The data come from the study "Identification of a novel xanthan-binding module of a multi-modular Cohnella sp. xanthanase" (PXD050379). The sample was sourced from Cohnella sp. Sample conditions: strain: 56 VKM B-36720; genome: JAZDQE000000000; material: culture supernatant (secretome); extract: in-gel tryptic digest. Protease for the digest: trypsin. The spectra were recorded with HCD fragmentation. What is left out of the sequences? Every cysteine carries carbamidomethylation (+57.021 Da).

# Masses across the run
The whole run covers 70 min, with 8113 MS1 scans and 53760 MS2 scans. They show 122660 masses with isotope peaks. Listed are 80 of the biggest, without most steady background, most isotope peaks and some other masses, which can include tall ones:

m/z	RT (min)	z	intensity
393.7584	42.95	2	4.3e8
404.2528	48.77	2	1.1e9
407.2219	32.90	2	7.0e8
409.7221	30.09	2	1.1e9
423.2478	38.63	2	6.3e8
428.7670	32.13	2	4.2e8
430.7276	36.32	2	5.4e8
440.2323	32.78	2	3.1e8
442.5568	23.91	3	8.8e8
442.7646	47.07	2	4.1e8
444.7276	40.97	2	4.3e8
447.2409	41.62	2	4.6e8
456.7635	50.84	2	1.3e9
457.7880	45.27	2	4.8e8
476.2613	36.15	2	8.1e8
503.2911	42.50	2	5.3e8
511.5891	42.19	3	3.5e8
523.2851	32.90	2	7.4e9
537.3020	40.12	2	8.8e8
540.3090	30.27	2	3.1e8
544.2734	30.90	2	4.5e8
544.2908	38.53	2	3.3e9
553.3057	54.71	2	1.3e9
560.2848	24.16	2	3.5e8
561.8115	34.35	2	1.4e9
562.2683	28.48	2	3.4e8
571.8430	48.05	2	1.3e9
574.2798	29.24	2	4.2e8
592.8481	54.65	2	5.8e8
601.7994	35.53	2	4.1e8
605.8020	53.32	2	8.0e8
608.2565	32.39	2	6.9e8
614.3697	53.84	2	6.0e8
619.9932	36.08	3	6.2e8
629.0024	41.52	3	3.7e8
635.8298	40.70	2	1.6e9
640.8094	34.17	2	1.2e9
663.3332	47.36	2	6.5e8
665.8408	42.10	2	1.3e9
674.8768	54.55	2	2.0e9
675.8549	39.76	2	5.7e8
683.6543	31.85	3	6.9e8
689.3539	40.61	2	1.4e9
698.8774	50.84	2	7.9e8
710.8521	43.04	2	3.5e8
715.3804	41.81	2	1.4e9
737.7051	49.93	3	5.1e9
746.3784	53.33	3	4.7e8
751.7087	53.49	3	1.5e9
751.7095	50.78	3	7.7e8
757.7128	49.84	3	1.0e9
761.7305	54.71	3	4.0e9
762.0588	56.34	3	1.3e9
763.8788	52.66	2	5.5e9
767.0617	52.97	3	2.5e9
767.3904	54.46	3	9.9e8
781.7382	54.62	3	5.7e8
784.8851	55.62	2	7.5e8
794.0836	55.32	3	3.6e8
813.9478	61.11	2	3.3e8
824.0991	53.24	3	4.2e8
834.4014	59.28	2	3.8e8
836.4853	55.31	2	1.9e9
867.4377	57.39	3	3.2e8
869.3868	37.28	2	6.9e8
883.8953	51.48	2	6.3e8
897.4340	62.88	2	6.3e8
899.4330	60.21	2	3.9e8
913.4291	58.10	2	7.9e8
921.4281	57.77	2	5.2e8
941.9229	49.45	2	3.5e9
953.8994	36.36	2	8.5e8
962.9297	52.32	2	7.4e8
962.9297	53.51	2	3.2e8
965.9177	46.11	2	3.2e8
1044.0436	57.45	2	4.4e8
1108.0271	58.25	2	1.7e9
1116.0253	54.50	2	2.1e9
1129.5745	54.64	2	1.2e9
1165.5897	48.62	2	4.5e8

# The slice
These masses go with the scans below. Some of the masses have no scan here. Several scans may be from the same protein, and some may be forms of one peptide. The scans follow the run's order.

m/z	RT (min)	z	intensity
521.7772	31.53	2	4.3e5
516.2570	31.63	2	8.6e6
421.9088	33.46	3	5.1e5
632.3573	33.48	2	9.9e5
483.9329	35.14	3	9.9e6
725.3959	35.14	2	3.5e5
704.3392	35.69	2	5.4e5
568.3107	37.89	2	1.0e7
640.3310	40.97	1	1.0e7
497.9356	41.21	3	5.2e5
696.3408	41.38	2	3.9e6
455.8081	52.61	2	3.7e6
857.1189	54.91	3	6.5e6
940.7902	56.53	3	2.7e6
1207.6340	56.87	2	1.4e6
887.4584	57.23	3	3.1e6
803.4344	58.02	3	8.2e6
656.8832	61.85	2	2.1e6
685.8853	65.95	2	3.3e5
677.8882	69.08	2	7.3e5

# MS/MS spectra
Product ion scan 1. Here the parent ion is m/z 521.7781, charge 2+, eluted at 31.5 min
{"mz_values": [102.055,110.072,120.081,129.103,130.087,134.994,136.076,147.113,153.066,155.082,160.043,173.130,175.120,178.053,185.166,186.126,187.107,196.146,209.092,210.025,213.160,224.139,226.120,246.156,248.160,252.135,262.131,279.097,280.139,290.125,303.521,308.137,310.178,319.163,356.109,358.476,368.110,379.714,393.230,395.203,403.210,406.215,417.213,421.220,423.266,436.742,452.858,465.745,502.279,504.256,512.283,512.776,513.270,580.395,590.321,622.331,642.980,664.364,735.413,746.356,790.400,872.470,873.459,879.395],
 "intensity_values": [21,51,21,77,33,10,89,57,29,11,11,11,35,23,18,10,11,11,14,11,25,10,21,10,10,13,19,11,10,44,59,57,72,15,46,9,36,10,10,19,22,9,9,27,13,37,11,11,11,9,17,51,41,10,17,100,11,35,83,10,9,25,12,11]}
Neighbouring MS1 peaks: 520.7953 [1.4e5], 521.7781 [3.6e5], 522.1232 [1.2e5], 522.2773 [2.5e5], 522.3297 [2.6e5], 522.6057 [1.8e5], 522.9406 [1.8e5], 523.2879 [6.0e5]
Match: [Acetyl]-AGHLVQYGR, probability 0.99
Protein: DNA-directed RNA polymerase subunit beta (rpoB, A0ABT6T956, Cohnella hashimotonis)
Fragment assignments: immonium H = 110.072, immonium Y = 136.076, b2-H2O = 153.066, y1 = 175.120, internal LV-CO = 185.166, internal LV = 213.160, y4^2 = 262.131, a3 = 280.139, b3-H2O = 290.125, b3 = 308.137, y3 = 395.203, b4-H2O = 403.210, b7^2 = 406.215, b4 = 421.220, y7^2 = 436.742, b5-H2O = 502.279, p-H2O^2 = 512.776, p-NH3^2 = 513.270, y5 = 622.331, y6 = 735.413, y7 = 872.470

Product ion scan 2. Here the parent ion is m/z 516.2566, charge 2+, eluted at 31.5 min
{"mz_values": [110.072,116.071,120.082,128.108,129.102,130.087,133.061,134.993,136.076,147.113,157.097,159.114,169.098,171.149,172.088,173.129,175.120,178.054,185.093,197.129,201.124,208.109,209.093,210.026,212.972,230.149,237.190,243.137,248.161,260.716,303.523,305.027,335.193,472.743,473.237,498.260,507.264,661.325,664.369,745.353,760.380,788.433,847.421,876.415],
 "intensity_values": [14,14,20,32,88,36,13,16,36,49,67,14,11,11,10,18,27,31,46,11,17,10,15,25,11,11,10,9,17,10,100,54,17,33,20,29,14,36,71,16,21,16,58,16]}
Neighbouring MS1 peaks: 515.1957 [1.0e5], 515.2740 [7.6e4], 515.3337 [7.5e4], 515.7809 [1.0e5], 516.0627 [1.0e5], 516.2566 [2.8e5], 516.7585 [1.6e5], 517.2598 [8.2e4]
Match: SPSVYYSTK, probability 0.99
Protein: DNA-directed RNA polymerase subunit beta (rpoB, A0ABT6T956, Cohnella hashimotonis)
Fragment assignments: y1-H2O = 129.102, y1-NH3 = 130.087, immonium Y = 136.076, y1 = 147.113, a2 = 157.097, b2 = 185.093, y2-H2O = 230.149, y2 = 248.161, y3 = 335.193, y8^2 = 472.743, y4 = 498.260, y5 = 661.325, y6 = 760.380, y7 = 847.421

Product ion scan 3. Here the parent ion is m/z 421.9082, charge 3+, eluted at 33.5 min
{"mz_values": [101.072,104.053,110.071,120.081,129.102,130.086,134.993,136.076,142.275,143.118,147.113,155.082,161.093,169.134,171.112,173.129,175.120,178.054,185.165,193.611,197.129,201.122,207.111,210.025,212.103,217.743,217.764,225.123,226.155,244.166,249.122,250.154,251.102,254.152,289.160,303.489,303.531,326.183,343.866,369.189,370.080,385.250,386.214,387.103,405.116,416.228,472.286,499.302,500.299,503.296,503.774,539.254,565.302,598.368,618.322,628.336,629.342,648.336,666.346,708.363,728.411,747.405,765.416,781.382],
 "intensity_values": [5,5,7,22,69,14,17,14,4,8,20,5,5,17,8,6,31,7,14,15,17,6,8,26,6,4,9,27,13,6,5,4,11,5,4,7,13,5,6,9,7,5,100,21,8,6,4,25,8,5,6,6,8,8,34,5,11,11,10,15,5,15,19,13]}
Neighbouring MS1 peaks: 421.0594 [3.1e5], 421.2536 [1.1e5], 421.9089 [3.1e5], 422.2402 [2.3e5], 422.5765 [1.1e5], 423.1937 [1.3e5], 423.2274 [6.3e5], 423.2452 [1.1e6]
Match: KTYTATVIPNR, probability 0.99
Protein: DNA-directed RNA polymerase subunit beta (rpoB, A0ABT6T956, Cohnella hashimotonis)
Fragment assignments: immonium Y = 136.076, y1 = 175.120, y3^2 = 193.611, y4^2 = 250.154, y2 = 289.160, y3-NH3 = 369.189, y3 = 386.214, p-NH3^3 = 416.228, y4 = 499.302, b5 = 565.302, y5 = 598.368, b6-H2O = 648.336, b6 = 666.346, b7-H2O = 747.405, b7 = 765.416

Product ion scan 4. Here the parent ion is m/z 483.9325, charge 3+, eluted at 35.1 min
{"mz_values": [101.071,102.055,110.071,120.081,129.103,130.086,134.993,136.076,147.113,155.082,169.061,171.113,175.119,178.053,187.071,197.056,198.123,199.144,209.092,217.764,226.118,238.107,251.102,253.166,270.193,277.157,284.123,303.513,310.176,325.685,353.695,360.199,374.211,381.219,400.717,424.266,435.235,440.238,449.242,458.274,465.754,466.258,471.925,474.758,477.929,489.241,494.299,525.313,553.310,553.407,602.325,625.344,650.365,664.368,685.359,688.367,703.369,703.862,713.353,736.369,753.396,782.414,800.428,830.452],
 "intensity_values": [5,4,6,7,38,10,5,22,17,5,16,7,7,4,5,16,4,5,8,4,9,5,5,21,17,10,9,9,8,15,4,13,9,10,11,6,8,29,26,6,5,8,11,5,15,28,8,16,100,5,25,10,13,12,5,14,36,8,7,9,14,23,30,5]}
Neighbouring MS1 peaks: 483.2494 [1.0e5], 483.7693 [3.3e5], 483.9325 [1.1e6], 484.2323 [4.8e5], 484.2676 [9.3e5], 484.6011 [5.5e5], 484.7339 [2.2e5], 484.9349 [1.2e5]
Match: LRPGEPPTLENAR, probability 0.99
Protein: DNA-directed RNA polymerase subunit beta (rpoB, A0ABT6T956, Cohnella hashimotonis)
Fragment assignments: immonium E = 102.055, internal PG = 155.082, internal GE-H2O = 169.061, y1 = 175.119, internal GE = 187.071, b2-NH3 = 253.166, b2 = 270.193, b5^2 = 277.157, internal PGE = 284.123, b6^2 = 325.685, y3 = 360.199, b7^2 = 374.211, y7^2 = 400.717, b4 = 424.266, y8-H2O^2 = 440.238, y8^2 = 449.242, p-H2O^3 = 477.929, y4 = 489.241, a5 = 525.313, b5 = 553.310, y5 = 602.325, b6 = 650.365, y6-H2O = 685.359, y6 = 703.369, y7-H2O = 782.414, y7 = 800.428, b8-H2O = 830.452

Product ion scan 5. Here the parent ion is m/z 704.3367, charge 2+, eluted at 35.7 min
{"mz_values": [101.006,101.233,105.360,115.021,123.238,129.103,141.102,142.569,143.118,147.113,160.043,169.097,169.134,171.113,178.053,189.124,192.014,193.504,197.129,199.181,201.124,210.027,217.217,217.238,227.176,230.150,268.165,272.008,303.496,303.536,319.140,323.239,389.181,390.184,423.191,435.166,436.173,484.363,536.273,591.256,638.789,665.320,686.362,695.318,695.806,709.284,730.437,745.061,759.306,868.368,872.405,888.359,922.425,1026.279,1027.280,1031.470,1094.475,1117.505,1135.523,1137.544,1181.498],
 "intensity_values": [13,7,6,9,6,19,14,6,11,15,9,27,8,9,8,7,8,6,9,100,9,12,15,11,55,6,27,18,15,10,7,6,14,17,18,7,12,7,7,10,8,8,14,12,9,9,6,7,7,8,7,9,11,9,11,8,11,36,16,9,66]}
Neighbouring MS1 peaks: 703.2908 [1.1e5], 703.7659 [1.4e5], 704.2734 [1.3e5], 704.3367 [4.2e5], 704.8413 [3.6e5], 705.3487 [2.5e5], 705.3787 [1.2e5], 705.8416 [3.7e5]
Match: ILSGDEQEIEM[Oxidation]K, probability 0.99
Protein: a variant or close relative of DNA-directed RNA polymerase subunit beta (rpoB, A0ABT6T956, Cohnella hashimotonis)
Fragment assignments: y1-H2O = 129.103, y1 = 147.113, a2 = 199.181, b2 = 227.176, y2-CH4SO = 230.150, y3 = 423.191, y4 = 536.273, y10^2 = 591.256, y11-H2O^2 = 638.789, y5 = 665.320, b8 = 872.405, y7 = 922.425, y9 = 1094.475, y10-CH4SO = 1117.505, y10 = 1181.498

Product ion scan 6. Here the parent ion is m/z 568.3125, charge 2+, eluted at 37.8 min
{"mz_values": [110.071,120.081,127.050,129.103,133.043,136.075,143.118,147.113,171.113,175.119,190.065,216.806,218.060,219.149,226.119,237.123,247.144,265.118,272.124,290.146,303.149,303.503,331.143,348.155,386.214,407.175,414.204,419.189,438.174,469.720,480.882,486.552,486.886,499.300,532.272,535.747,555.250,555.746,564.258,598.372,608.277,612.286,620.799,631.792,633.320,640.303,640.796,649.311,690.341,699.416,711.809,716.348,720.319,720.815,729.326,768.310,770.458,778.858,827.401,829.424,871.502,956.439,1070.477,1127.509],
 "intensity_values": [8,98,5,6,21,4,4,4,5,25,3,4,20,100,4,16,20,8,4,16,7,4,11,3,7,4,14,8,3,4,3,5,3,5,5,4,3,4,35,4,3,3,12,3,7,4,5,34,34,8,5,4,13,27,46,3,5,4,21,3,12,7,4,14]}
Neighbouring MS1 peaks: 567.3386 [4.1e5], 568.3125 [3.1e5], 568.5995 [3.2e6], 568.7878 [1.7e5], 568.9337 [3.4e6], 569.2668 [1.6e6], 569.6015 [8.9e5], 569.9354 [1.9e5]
Against scan 3, this peptide measures about 128.09 Da lighter. Recurring here: that scan's y1, y3, y4 and y5.
Match: TYTATVIPNR, probability 0.90
Protein: DNA-directed RNA polymerase subunit beta (rpoB, A0ABT6T956, Cohnella hashimotonis)
Fragment assignments: immonium Y = 136.075, y1 = 175.119, a2 = 237.123, b2 = 265.118, b3-H2O = 348.155, y3 = 386.214, b4-H2O = 419.189, y4 = 499.300, y5 = 598.372, y6 = 699.416, y7 = 770.458, y8 = 871.502

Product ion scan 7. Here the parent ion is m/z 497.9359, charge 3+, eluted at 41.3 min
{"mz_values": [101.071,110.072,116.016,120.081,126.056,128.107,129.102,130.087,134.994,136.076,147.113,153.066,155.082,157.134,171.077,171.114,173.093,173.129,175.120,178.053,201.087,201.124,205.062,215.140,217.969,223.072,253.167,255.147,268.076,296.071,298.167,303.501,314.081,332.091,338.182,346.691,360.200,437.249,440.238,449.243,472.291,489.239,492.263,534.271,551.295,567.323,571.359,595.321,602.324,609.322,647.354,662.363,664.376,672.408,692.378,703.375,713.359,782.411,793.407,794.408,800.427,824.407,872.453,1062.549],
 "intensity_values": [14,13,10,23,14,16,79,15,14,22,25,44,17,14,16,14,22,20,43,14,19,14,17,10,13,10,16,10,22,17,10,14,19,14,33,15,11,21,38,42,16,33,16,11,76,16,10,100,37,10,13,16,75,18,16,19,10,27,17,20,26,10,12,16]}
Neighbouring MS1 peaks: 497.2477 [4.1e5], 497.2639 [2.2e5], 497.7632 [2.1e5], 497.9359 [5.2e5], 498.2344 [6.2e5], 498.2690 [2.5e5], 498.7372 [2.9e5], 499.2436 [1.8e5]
Match: unknown

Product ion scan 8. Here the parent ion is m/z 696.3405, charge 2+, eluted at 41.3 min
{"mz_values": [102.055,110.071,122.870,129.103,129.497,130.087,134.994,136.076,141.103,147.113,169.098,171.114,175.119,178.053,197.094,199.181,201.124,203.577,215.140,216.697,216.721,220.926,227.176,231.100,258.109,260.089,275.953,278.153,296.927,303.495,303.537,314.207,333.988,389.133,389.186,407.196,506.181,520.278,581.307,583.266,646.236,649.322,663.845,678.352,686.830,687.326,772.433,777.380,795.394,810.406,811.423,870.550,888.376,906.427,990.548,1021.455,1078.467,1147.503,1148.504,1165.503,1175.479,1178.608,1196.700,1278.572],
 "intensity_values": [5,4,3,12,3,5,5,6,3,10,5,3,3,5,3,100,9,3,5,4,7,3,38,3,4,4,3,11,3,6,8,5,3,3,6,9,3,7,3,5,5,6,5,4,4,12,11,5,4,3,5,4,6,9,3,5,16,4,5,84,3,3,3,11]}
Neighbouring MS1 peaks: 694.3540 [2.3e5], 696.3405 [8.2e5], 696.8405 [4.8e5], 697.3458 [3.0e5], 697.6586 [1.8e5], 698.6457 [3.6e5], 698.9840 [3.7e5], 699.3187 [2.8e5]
Relative to scan 5, this peptide measures about 15.99 Da lighter. The peaks in common include that scan's b2 and y1. Shifted by that mass: that scan's y3 to 407.196, y4 to 520.278, y5 to 649.322, y7 to 906.427, y9 to 1078.467.
Match: ILSGDEQEIEMK, probability 0.99
Protein: a variant or close relative of DNA-directed RNA polymerase subunit beta (rpoB, A0ABT6T956, Cohnella hashimotonis)
Fragment assignments: immonium E = 102.055, y1-H2O = 129.103, y1-NH3 = 130.087, y1 = 147.113, a2 = 199.181, internal LS = 201.124, b2 = 227.176, internal EQ = 258.109, internal SGD = 260.089, y2 = 278.153, b3 = 314.207, internal SGDE = 389.133, y3-H2O = 389.186, y3 = 407.196, y4 = 520.278, y5 = 649.322, p-H2O^2 = 687.326, y6 = 777.380, y7 = 906.427, y8 = 1021.455, y9 = 1078.467, y10-H2O = 1147.503, y10-H2O iso1 = 1148.504, y10 = 1165.503, y11 = 1278.572

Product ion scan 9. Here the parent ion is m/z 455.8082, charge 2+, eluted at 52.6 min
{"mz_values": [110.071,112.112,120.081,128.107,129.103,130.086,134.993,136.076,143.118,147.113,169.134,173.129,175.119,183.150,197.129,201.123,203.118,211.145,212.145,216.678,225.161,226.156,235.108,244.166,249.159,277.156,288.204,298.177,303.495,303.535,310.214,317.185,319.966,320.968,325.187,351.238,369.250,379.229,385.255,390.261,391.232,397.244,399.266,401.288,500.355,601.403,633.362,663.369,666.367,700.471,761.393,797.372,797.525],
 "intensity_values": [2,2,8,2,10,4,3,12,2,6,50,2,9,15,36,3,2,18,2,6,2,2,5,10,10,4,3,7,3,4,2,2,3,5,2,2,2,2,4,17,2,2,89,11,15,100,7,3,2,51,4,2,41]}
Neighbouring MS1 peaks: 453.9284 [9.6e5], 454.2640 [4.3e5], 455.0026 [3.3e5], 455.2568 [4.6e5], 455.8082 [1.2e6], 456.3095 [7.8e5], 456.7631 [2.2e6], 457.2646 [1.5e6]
Match: IPVTVLLR, probability 0.99
Protein: DNA-directed RNA polymerase subunit beta (rpoB, A0ABT6T956, Cohnella hashimotonis)
Fragment assignments: internal PV-CO = 169.134, internal VT-CO = 173.129, y1 = 175.119, a2 = 183.150, internal PV = 197.129, internal VT = 201.123, b2 = 211.145, y2 = 288.204, internal PVT = 298.177, b3 = 310.214, y7-H2O^2 = 390.261, internal PVTV = 397.244, y7^2 = 399.266, y3 = 401.288, y4 = 500.355, y5 = 601.403, y6 = 700.471, y7 = 797.525

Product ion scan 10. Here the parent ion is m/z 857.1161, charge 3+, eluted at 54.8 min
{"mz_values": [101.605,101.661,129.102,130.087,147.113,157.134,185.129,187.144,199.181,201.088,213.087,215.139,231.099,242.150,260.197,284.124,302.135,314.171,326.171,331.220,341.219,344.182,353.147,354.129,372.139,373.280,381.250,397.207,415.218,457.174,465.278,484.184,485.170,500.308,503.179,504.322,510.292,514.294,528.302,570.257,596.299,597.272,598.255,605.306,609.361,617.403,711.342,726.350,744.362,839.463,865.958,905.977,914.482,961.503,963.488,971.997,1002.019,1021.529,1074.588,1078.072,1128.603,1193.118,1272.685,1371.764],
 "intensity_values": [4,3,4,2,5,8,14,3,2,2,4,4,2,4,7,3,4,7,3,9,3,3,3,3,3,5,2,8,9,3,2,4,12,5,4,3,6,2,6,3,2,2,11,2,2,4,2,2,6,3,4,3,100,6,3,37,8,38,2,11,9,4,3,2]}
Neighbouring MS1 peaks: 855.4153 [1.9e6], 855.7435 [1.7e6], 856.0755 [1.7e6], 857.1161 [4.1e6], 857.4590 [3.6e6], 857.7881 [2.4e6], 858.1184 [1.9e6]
Match: LAETLVDPSTGEIIAESGQVIDRR, probability 0.90
Protein: DNA-directed RNA polymerase subunit beta (rpoB, A0ABT6T956, Cohnella hashimotonis)
Fragment assignments: a2 = 157.134, b2 = 185.129, internal TL-CO = 187.144, internal AE = 201.088, internal DP = 213.087, internal TL = 215.139, internal ET = 231.099, internal AET-H2O = 284.124, internal AET = 302.135, b3 = 314.171, internal ETL-H2O = 326.171, y2 = 331.220, internal QVI = 341.219, internal ETL = 344.182, b4-H2O = 397.207, b4 = 415.218, a5 = 500.308, b5-H2O = 510.292, b5 = 528.302, b6-H2O = 609.361, y16^2 = 865.958, y17^2 = 914.482, y18-NH3^2 = 963.488, y18^2 = 971.997, y19^2 = 1021.529, y20^2 = 1078.072, y21^2 = 1128.603, y22^2 = 1193.118

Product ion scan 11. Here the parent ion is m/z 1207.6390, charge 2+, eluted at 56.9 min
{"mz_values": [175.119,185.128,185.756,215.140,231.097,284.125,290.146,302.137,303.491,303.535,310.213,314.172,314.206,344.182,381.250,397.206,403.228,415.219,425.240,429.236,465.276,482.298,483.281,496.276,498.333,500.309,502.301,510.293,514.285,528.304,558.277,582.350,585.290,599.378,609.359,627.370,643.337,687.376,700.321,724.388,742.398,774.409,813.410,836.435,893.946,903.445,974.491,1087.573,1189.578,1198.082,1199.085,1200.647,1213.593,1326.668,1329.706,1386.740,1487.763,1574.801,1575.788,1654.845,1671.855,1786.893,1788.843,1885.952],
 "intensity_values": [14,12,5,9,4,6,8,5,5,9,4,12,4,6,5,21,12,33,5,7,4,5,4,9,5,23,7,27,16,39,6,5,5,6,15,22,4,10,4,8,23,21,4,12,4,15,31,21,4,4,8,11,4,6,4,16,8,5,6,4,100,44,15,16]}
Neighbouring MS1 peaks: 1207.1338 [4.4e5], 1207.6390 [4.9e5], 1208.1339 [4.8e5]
Match: LAETLVDPSTGEIIAESGQVIDR via the M+1 peak, probability 0.99
Protein: DNA-directed RNA polymerase subunit beta (rpoB, A0ABT6T956, Cohnella hashimotonis)
Fragment assignments: y1 = 175.119, b2 = 185.128, internal TL = 215.140, internal ET = 231.097, internal AET-H2O = 284.125, y2 = 290.146, internal AET = 302.137, b3 = 314.172, internal TLV = 314.206, internal ETL = 344.182, b4-H2O = 397.206, y3 = 403.228, b4 = 415.219, internal LVDP = 425.240, internal TLVD = 429.236, a5 = 500.309, y4 = 502.301, b5-H2O = 510.293, b5 = 528.304, internal PSTGEI = 585.290, a6 = 599.378, b6-H2O = 609.359, b6 = 627.370, y6 = 687.376, b7-H2O = 724.388, b7 = 742.398, y7 = 774.409, y16^2 = 836.435, y17^2 = 893.946, y8 = 903.445, y9 = 974.491, y10 = 1087.573, y11 = 1200.647, b12 = 1213.593, b13 = 1326.668, y12 = 1329.706, y13 = 1386.740, y14 = 1487.763, y15 = 1574.801, y16-NH3 = 1654.845, y16 = 1671.855, y17 = 1786.893, y18 = 1885.952

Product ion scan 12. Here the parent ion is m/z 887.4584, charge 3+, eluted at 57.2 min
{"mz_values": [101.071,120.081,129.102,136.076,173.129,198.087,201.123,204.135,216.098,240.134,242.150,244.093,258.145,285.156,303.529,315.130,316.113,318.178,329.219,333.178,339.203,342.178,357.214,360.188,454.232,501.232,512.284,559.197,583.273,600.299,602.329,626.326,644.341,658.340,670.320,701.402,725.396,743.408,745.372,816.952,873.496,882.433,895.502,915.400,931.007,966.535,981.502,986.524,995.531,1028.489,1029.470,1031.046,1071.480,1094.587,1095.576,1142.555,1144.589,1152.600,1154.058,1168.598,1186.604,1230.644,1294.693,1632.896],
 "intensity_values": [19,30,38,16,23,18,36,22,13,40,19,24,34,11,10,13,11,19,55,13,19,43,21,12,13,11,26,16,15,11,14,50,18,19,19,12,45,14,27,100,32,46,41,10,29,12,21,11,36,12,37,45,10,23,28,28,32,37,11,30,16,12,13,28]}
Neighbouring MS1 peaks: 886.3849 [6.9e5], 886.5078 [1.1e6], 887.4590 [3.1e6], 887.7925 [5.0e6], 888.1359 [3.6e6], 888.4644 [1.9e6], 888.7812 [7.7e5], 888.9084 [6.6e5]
Match: VTGVNEAEDIPLQSILVHSPVEEGK, probability 0.90
Protein: DNA-directed RNA polymerase subunit beta (rpoB, A0ABT6T956, Cohnella hashimotonis)
Fragment assignments: immonium Q = 101.071, y1-H2O = 129.102, a2 = 173.129, internal QS-H2O = 198.087, b2 = 201.123, y2 = 204.135, internal QS = 216.098, b3-H2O = 240.134, internal LQ = 242.150, internal NE = 244.093, b3 = 258.145, internal NEA = 315.130, internal AED = 316.113, a4 = 329.219, y3 = 333.178, b4-H2O = 339.203, b4 = 357.214, b5-NH3 = 454.232, b6-NH3 = 583.273, b6 = 600.299, y6 = 658.340, y7 = 745.372, y15^2 = 816.952, y16^2 = 873.496, y8 = 882.433, b9 = 915.400, y17^2 = 931.007, y9 = 981.502, y18-H2O^2 = 986.524, y18^2 = 995.531, b10 = 1028.489, y19^2 = 1031.046, y10 = 1094.587, y20^2 = 1095.576, y21^2 = 1152.600, y23^2 = 1230.644, y12 = 1294.693, y15 = 1632.896

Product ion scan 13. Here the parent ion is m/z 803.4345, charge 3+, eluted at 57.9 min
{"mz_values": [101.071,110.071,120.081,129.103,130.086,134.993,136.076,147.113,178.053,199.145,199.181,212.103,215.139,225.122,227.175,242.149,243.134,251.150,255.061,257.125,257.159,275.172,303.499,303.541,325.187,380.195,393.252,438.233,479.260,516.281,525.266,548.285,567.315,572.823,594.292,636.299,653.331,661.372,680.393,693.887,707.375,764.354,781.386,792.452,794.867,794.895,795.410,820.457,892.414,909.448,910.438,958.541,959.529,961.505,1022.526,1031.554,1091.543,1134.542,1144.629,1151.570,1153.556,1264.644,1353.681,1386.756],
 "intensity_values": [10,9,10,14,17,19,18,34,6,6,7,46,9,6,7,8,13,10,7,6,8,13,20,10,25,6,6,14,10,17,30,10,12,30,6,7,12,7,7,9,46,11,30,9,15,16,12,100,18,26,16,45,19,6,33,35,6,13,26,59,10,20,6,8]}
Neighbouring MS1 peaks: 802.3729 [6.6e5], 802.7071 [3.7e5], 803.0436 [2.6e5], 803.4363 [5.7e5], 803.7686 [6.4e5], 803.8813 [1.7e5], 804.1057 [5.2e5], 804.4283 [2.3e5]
Match: IHEVLDIPNLIEIQQQSYQK, probability 0.99
Protein: DNA-directed RNA polymerase subunit beta (rpoB, A0ABT6T956, Cohnella hashimotonis)
Fragment assignments: immonium Q = 101.071, immonium H = 110.071, y1-H2O = 129.103, y1-NH3 = 130.086, immonium Y = 136.076, y1 = 147.113, internal LI-CO = 199.181, internal PN = 212.103, internal IE-CO = 215.139, internal IE-H2O = 225.122, internal LI = 227.175, internal IQ = 242.149, internal IE = 243.134, b2 = 251.150, internal QQ = 257.125, y2-H2O = 257.159, y2 = 275.172, internal IPN = 325.187, b3 = 380.195, y3 = 438.233, b4 = 479.260, b9^2 = 516.281, y4 = 525.266, internal PNLIE = 567.315, b10^2 = 572.823, y5-NH3 = 636.299, y5 = 653.331, b12^2 = 693.887, b6 = 707.375, y6-NH3 = 764.354, y6 = 781.386, b7 = 820.457, y7-NH3 = 892.414, y7 = 909.448, y8 = 1022.526, b9 = 1031.554, y9-NH3 = 1134.542, b10 = 1144.629, y9 = 1151.570, y10 = 1264.644, b12 = 1386.756

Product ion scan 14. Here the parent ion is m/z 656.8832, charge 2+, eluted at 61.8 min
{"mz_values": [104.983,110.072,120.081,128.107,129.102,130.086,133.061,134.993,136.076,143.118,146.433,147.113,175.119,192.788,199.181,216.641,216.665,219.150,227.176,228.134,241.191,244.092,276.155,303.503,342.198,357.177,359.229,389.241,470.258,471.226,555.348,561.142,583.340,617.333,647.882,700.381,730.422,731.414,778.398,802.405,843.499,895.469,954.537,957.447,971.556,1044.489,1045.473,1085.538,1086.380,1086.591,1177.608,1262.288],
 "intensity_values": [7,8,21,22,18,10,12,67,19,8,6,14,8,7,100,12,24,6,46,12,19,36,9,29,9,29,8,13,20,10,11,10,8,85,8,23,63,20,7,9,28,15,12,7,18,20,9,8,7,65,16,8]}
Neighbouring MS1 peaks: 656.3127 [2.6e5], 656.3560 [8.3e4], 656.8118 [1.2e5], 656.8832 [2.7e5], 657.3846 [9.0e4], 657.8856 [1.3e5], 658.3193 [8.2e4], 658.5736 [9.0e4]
Match: LLDQILPMLEK, probability 0.99
Protein: DNA-directed RNA polymerase subunit beta (rpoB, A0ABT6T956, Cohnella hashimotonis)
Fragment assignments: y1-H2O = 129.102, y1-NH3 = 130.086, y1 = 147.113, a2 = 199.181, b2 = 227.176, internal DQ = 244.092, y2 = 276.155, b3 = 342.198, internal LDQ = 357.177, y3 = 389.241, b4 = 470.258, internal PMLE = 471.226, a5 = 555.348, b5 = 583.340, y5 = 617.333, p-H2O^2 = 647.882, y6 = 730.422, y7 = 843.499, y8-NH3 = 954.537, y8 = 971.556, y9 = 1086.591

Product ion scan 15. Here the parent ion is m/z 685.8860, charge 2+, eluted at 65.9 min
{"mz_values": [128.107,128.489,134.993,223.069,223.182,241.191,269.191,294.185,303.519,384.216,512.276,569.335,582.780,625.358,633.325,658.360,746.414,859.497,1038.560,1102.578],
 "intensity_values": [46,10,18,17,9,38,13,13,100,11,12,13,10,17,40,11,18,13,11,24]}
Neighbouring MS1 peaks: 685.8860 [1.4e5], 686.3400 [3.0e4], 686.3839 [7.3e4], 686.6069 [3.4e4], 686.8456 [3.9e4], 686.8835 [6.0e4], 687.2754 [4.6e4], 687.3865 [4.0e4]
Match: [Acetyl]-LLDQILPM[Oxidation]LEK, probability 0.85
Protein: DNA-directed RNA polymerase subunit beta (rpoB, A0ABT6T956, Cohnella hashimotonis)
Fragment assignments: a1 = 128.107, a2 = 241.191, b2 = 269.191, b3 = 384.216, b4 = 512.276, y5-CH4SO = 569.335, b5 = 625.358, y5 = 633.325, y6 = 746.414, y7 = 859.497, y9 = 1102.578

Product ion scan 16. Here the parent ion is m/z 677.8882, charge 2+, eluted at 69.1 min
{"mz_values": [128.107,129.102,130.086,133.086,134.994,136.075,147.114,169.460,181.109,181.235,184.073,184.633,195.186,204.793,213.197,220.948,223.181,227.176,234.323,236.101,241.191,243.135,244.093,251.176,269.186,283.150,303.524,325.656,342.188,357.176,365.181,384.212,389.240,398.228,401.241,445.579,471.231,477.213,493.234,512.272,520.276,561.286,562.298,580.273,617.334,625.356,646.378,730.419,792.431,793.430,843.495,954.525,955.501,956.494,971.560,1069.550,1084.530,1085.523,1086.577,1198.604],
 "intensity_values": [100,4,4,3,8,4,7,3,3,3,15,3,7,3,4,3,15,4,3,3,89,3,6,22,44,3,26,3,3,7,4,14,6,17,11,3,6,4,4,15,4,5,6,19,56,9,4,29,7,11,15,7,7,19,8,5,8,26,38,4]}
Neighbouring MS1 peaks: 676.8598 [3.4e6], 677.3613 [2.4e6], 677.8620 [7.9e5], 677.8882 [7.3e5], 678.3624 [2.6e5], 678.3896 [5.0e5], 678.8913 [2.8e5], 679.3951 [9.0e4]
Against scan 15, the neutral mass is about 16.00 Da lighter. Recurring here: that scan's b2, b3, b4 and b5. Moved by the same mass: that scan's y5 to 617.334, y6 to 730.419, y7 to 843.495, y9 to 1086.577.
Match: [Acetyl]-LLDQILPMLEK, probability 0.70
Protein: DNA-directed RNA polymerase subunit beta (rpoB, A0ABT6T956, Cohnella hashimotonis), if the peptide is right
Fragment assignments: a1 = 128.107, y1-H2O = 129.102, y1-NH3 = 130.086, y1 = 147.114, internal IL = 227.176, a2 = 241.191, internal LE = 243.135, internal DQ = 244.093, b2-H2O = 251.176, b2 = 269.186, internal LPM = 342.188, internal LDQ = 357.176, b3 = 384.212, y3 = 389.240, internal PMLE = 471.231, b4 = 512.272, y4 = 520.276, y5 = 617.334, b5 = 625.356, y6 = 730.419, y7 = 843.495, y8-NH3 = 954.525, y8 = 971.560, y9 = 1086.577

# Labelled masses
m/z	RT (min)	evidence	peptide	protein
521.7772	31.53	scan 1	[Acetyl]-AGHLVQYGR	rpoB
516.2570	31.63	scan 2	SPSVYYSTK	rpoB
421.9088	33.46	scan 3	KTYTATVIPNR	rpoB
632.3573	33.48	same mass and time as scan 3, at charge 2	KTYTATVIPNR	rpoB
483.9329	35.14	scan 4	LRPGEPPTLENAR	rpoB
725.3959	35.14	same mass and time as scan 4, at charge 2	LRPGEPPTLENAR	rpoB
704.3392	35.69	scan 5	ILSGDEQEIEM[Oxidation]K	a variant or close relative of rpoB
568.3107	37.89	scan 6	TYTATVIPNR	rpoB
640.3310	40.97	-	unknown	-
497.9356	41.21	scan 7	unknown	-
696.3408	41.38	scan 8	ILSGDEQEIEMK	a variant or close relative of rpoB
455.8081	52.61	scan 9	IPVTVLLR	rpoB
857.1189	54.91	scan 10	LAETLVDPSTGEIIAESGQVIDRR	rpoB
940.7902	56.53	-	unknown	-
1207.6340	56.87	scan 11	LAETLVDPSTGEIIAESGQVIDR via the M+1 peak	rpoB
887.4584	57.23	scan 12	VTGVNEAEDIPLQSILVHSPVEEGK	rpoB
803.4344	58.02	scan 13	IHEVLDIPNLIEIQQQSYQK	rpoB
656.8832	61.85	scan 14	LLDQILPMLEK	rpoB
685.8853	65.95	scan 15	[Acetyl]-LLDQILPM[Oxidation]LEK	rpoB
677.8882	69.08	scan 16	[Acetyl]-LLDQILPMLEK (uncertain)	rpoB, if the peptide is right

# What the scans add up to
- Scans 1, 2, 3, 4, 5, 6, 8, 9, 10, 11, 12, 13, 14 and 15: 12 peptides of DNA-directed RNA polymerase subunit beta (rpoB, A0ABT6T956, Cohnella hashimotonis) or of its close relatives. Scan 16 may belong here too.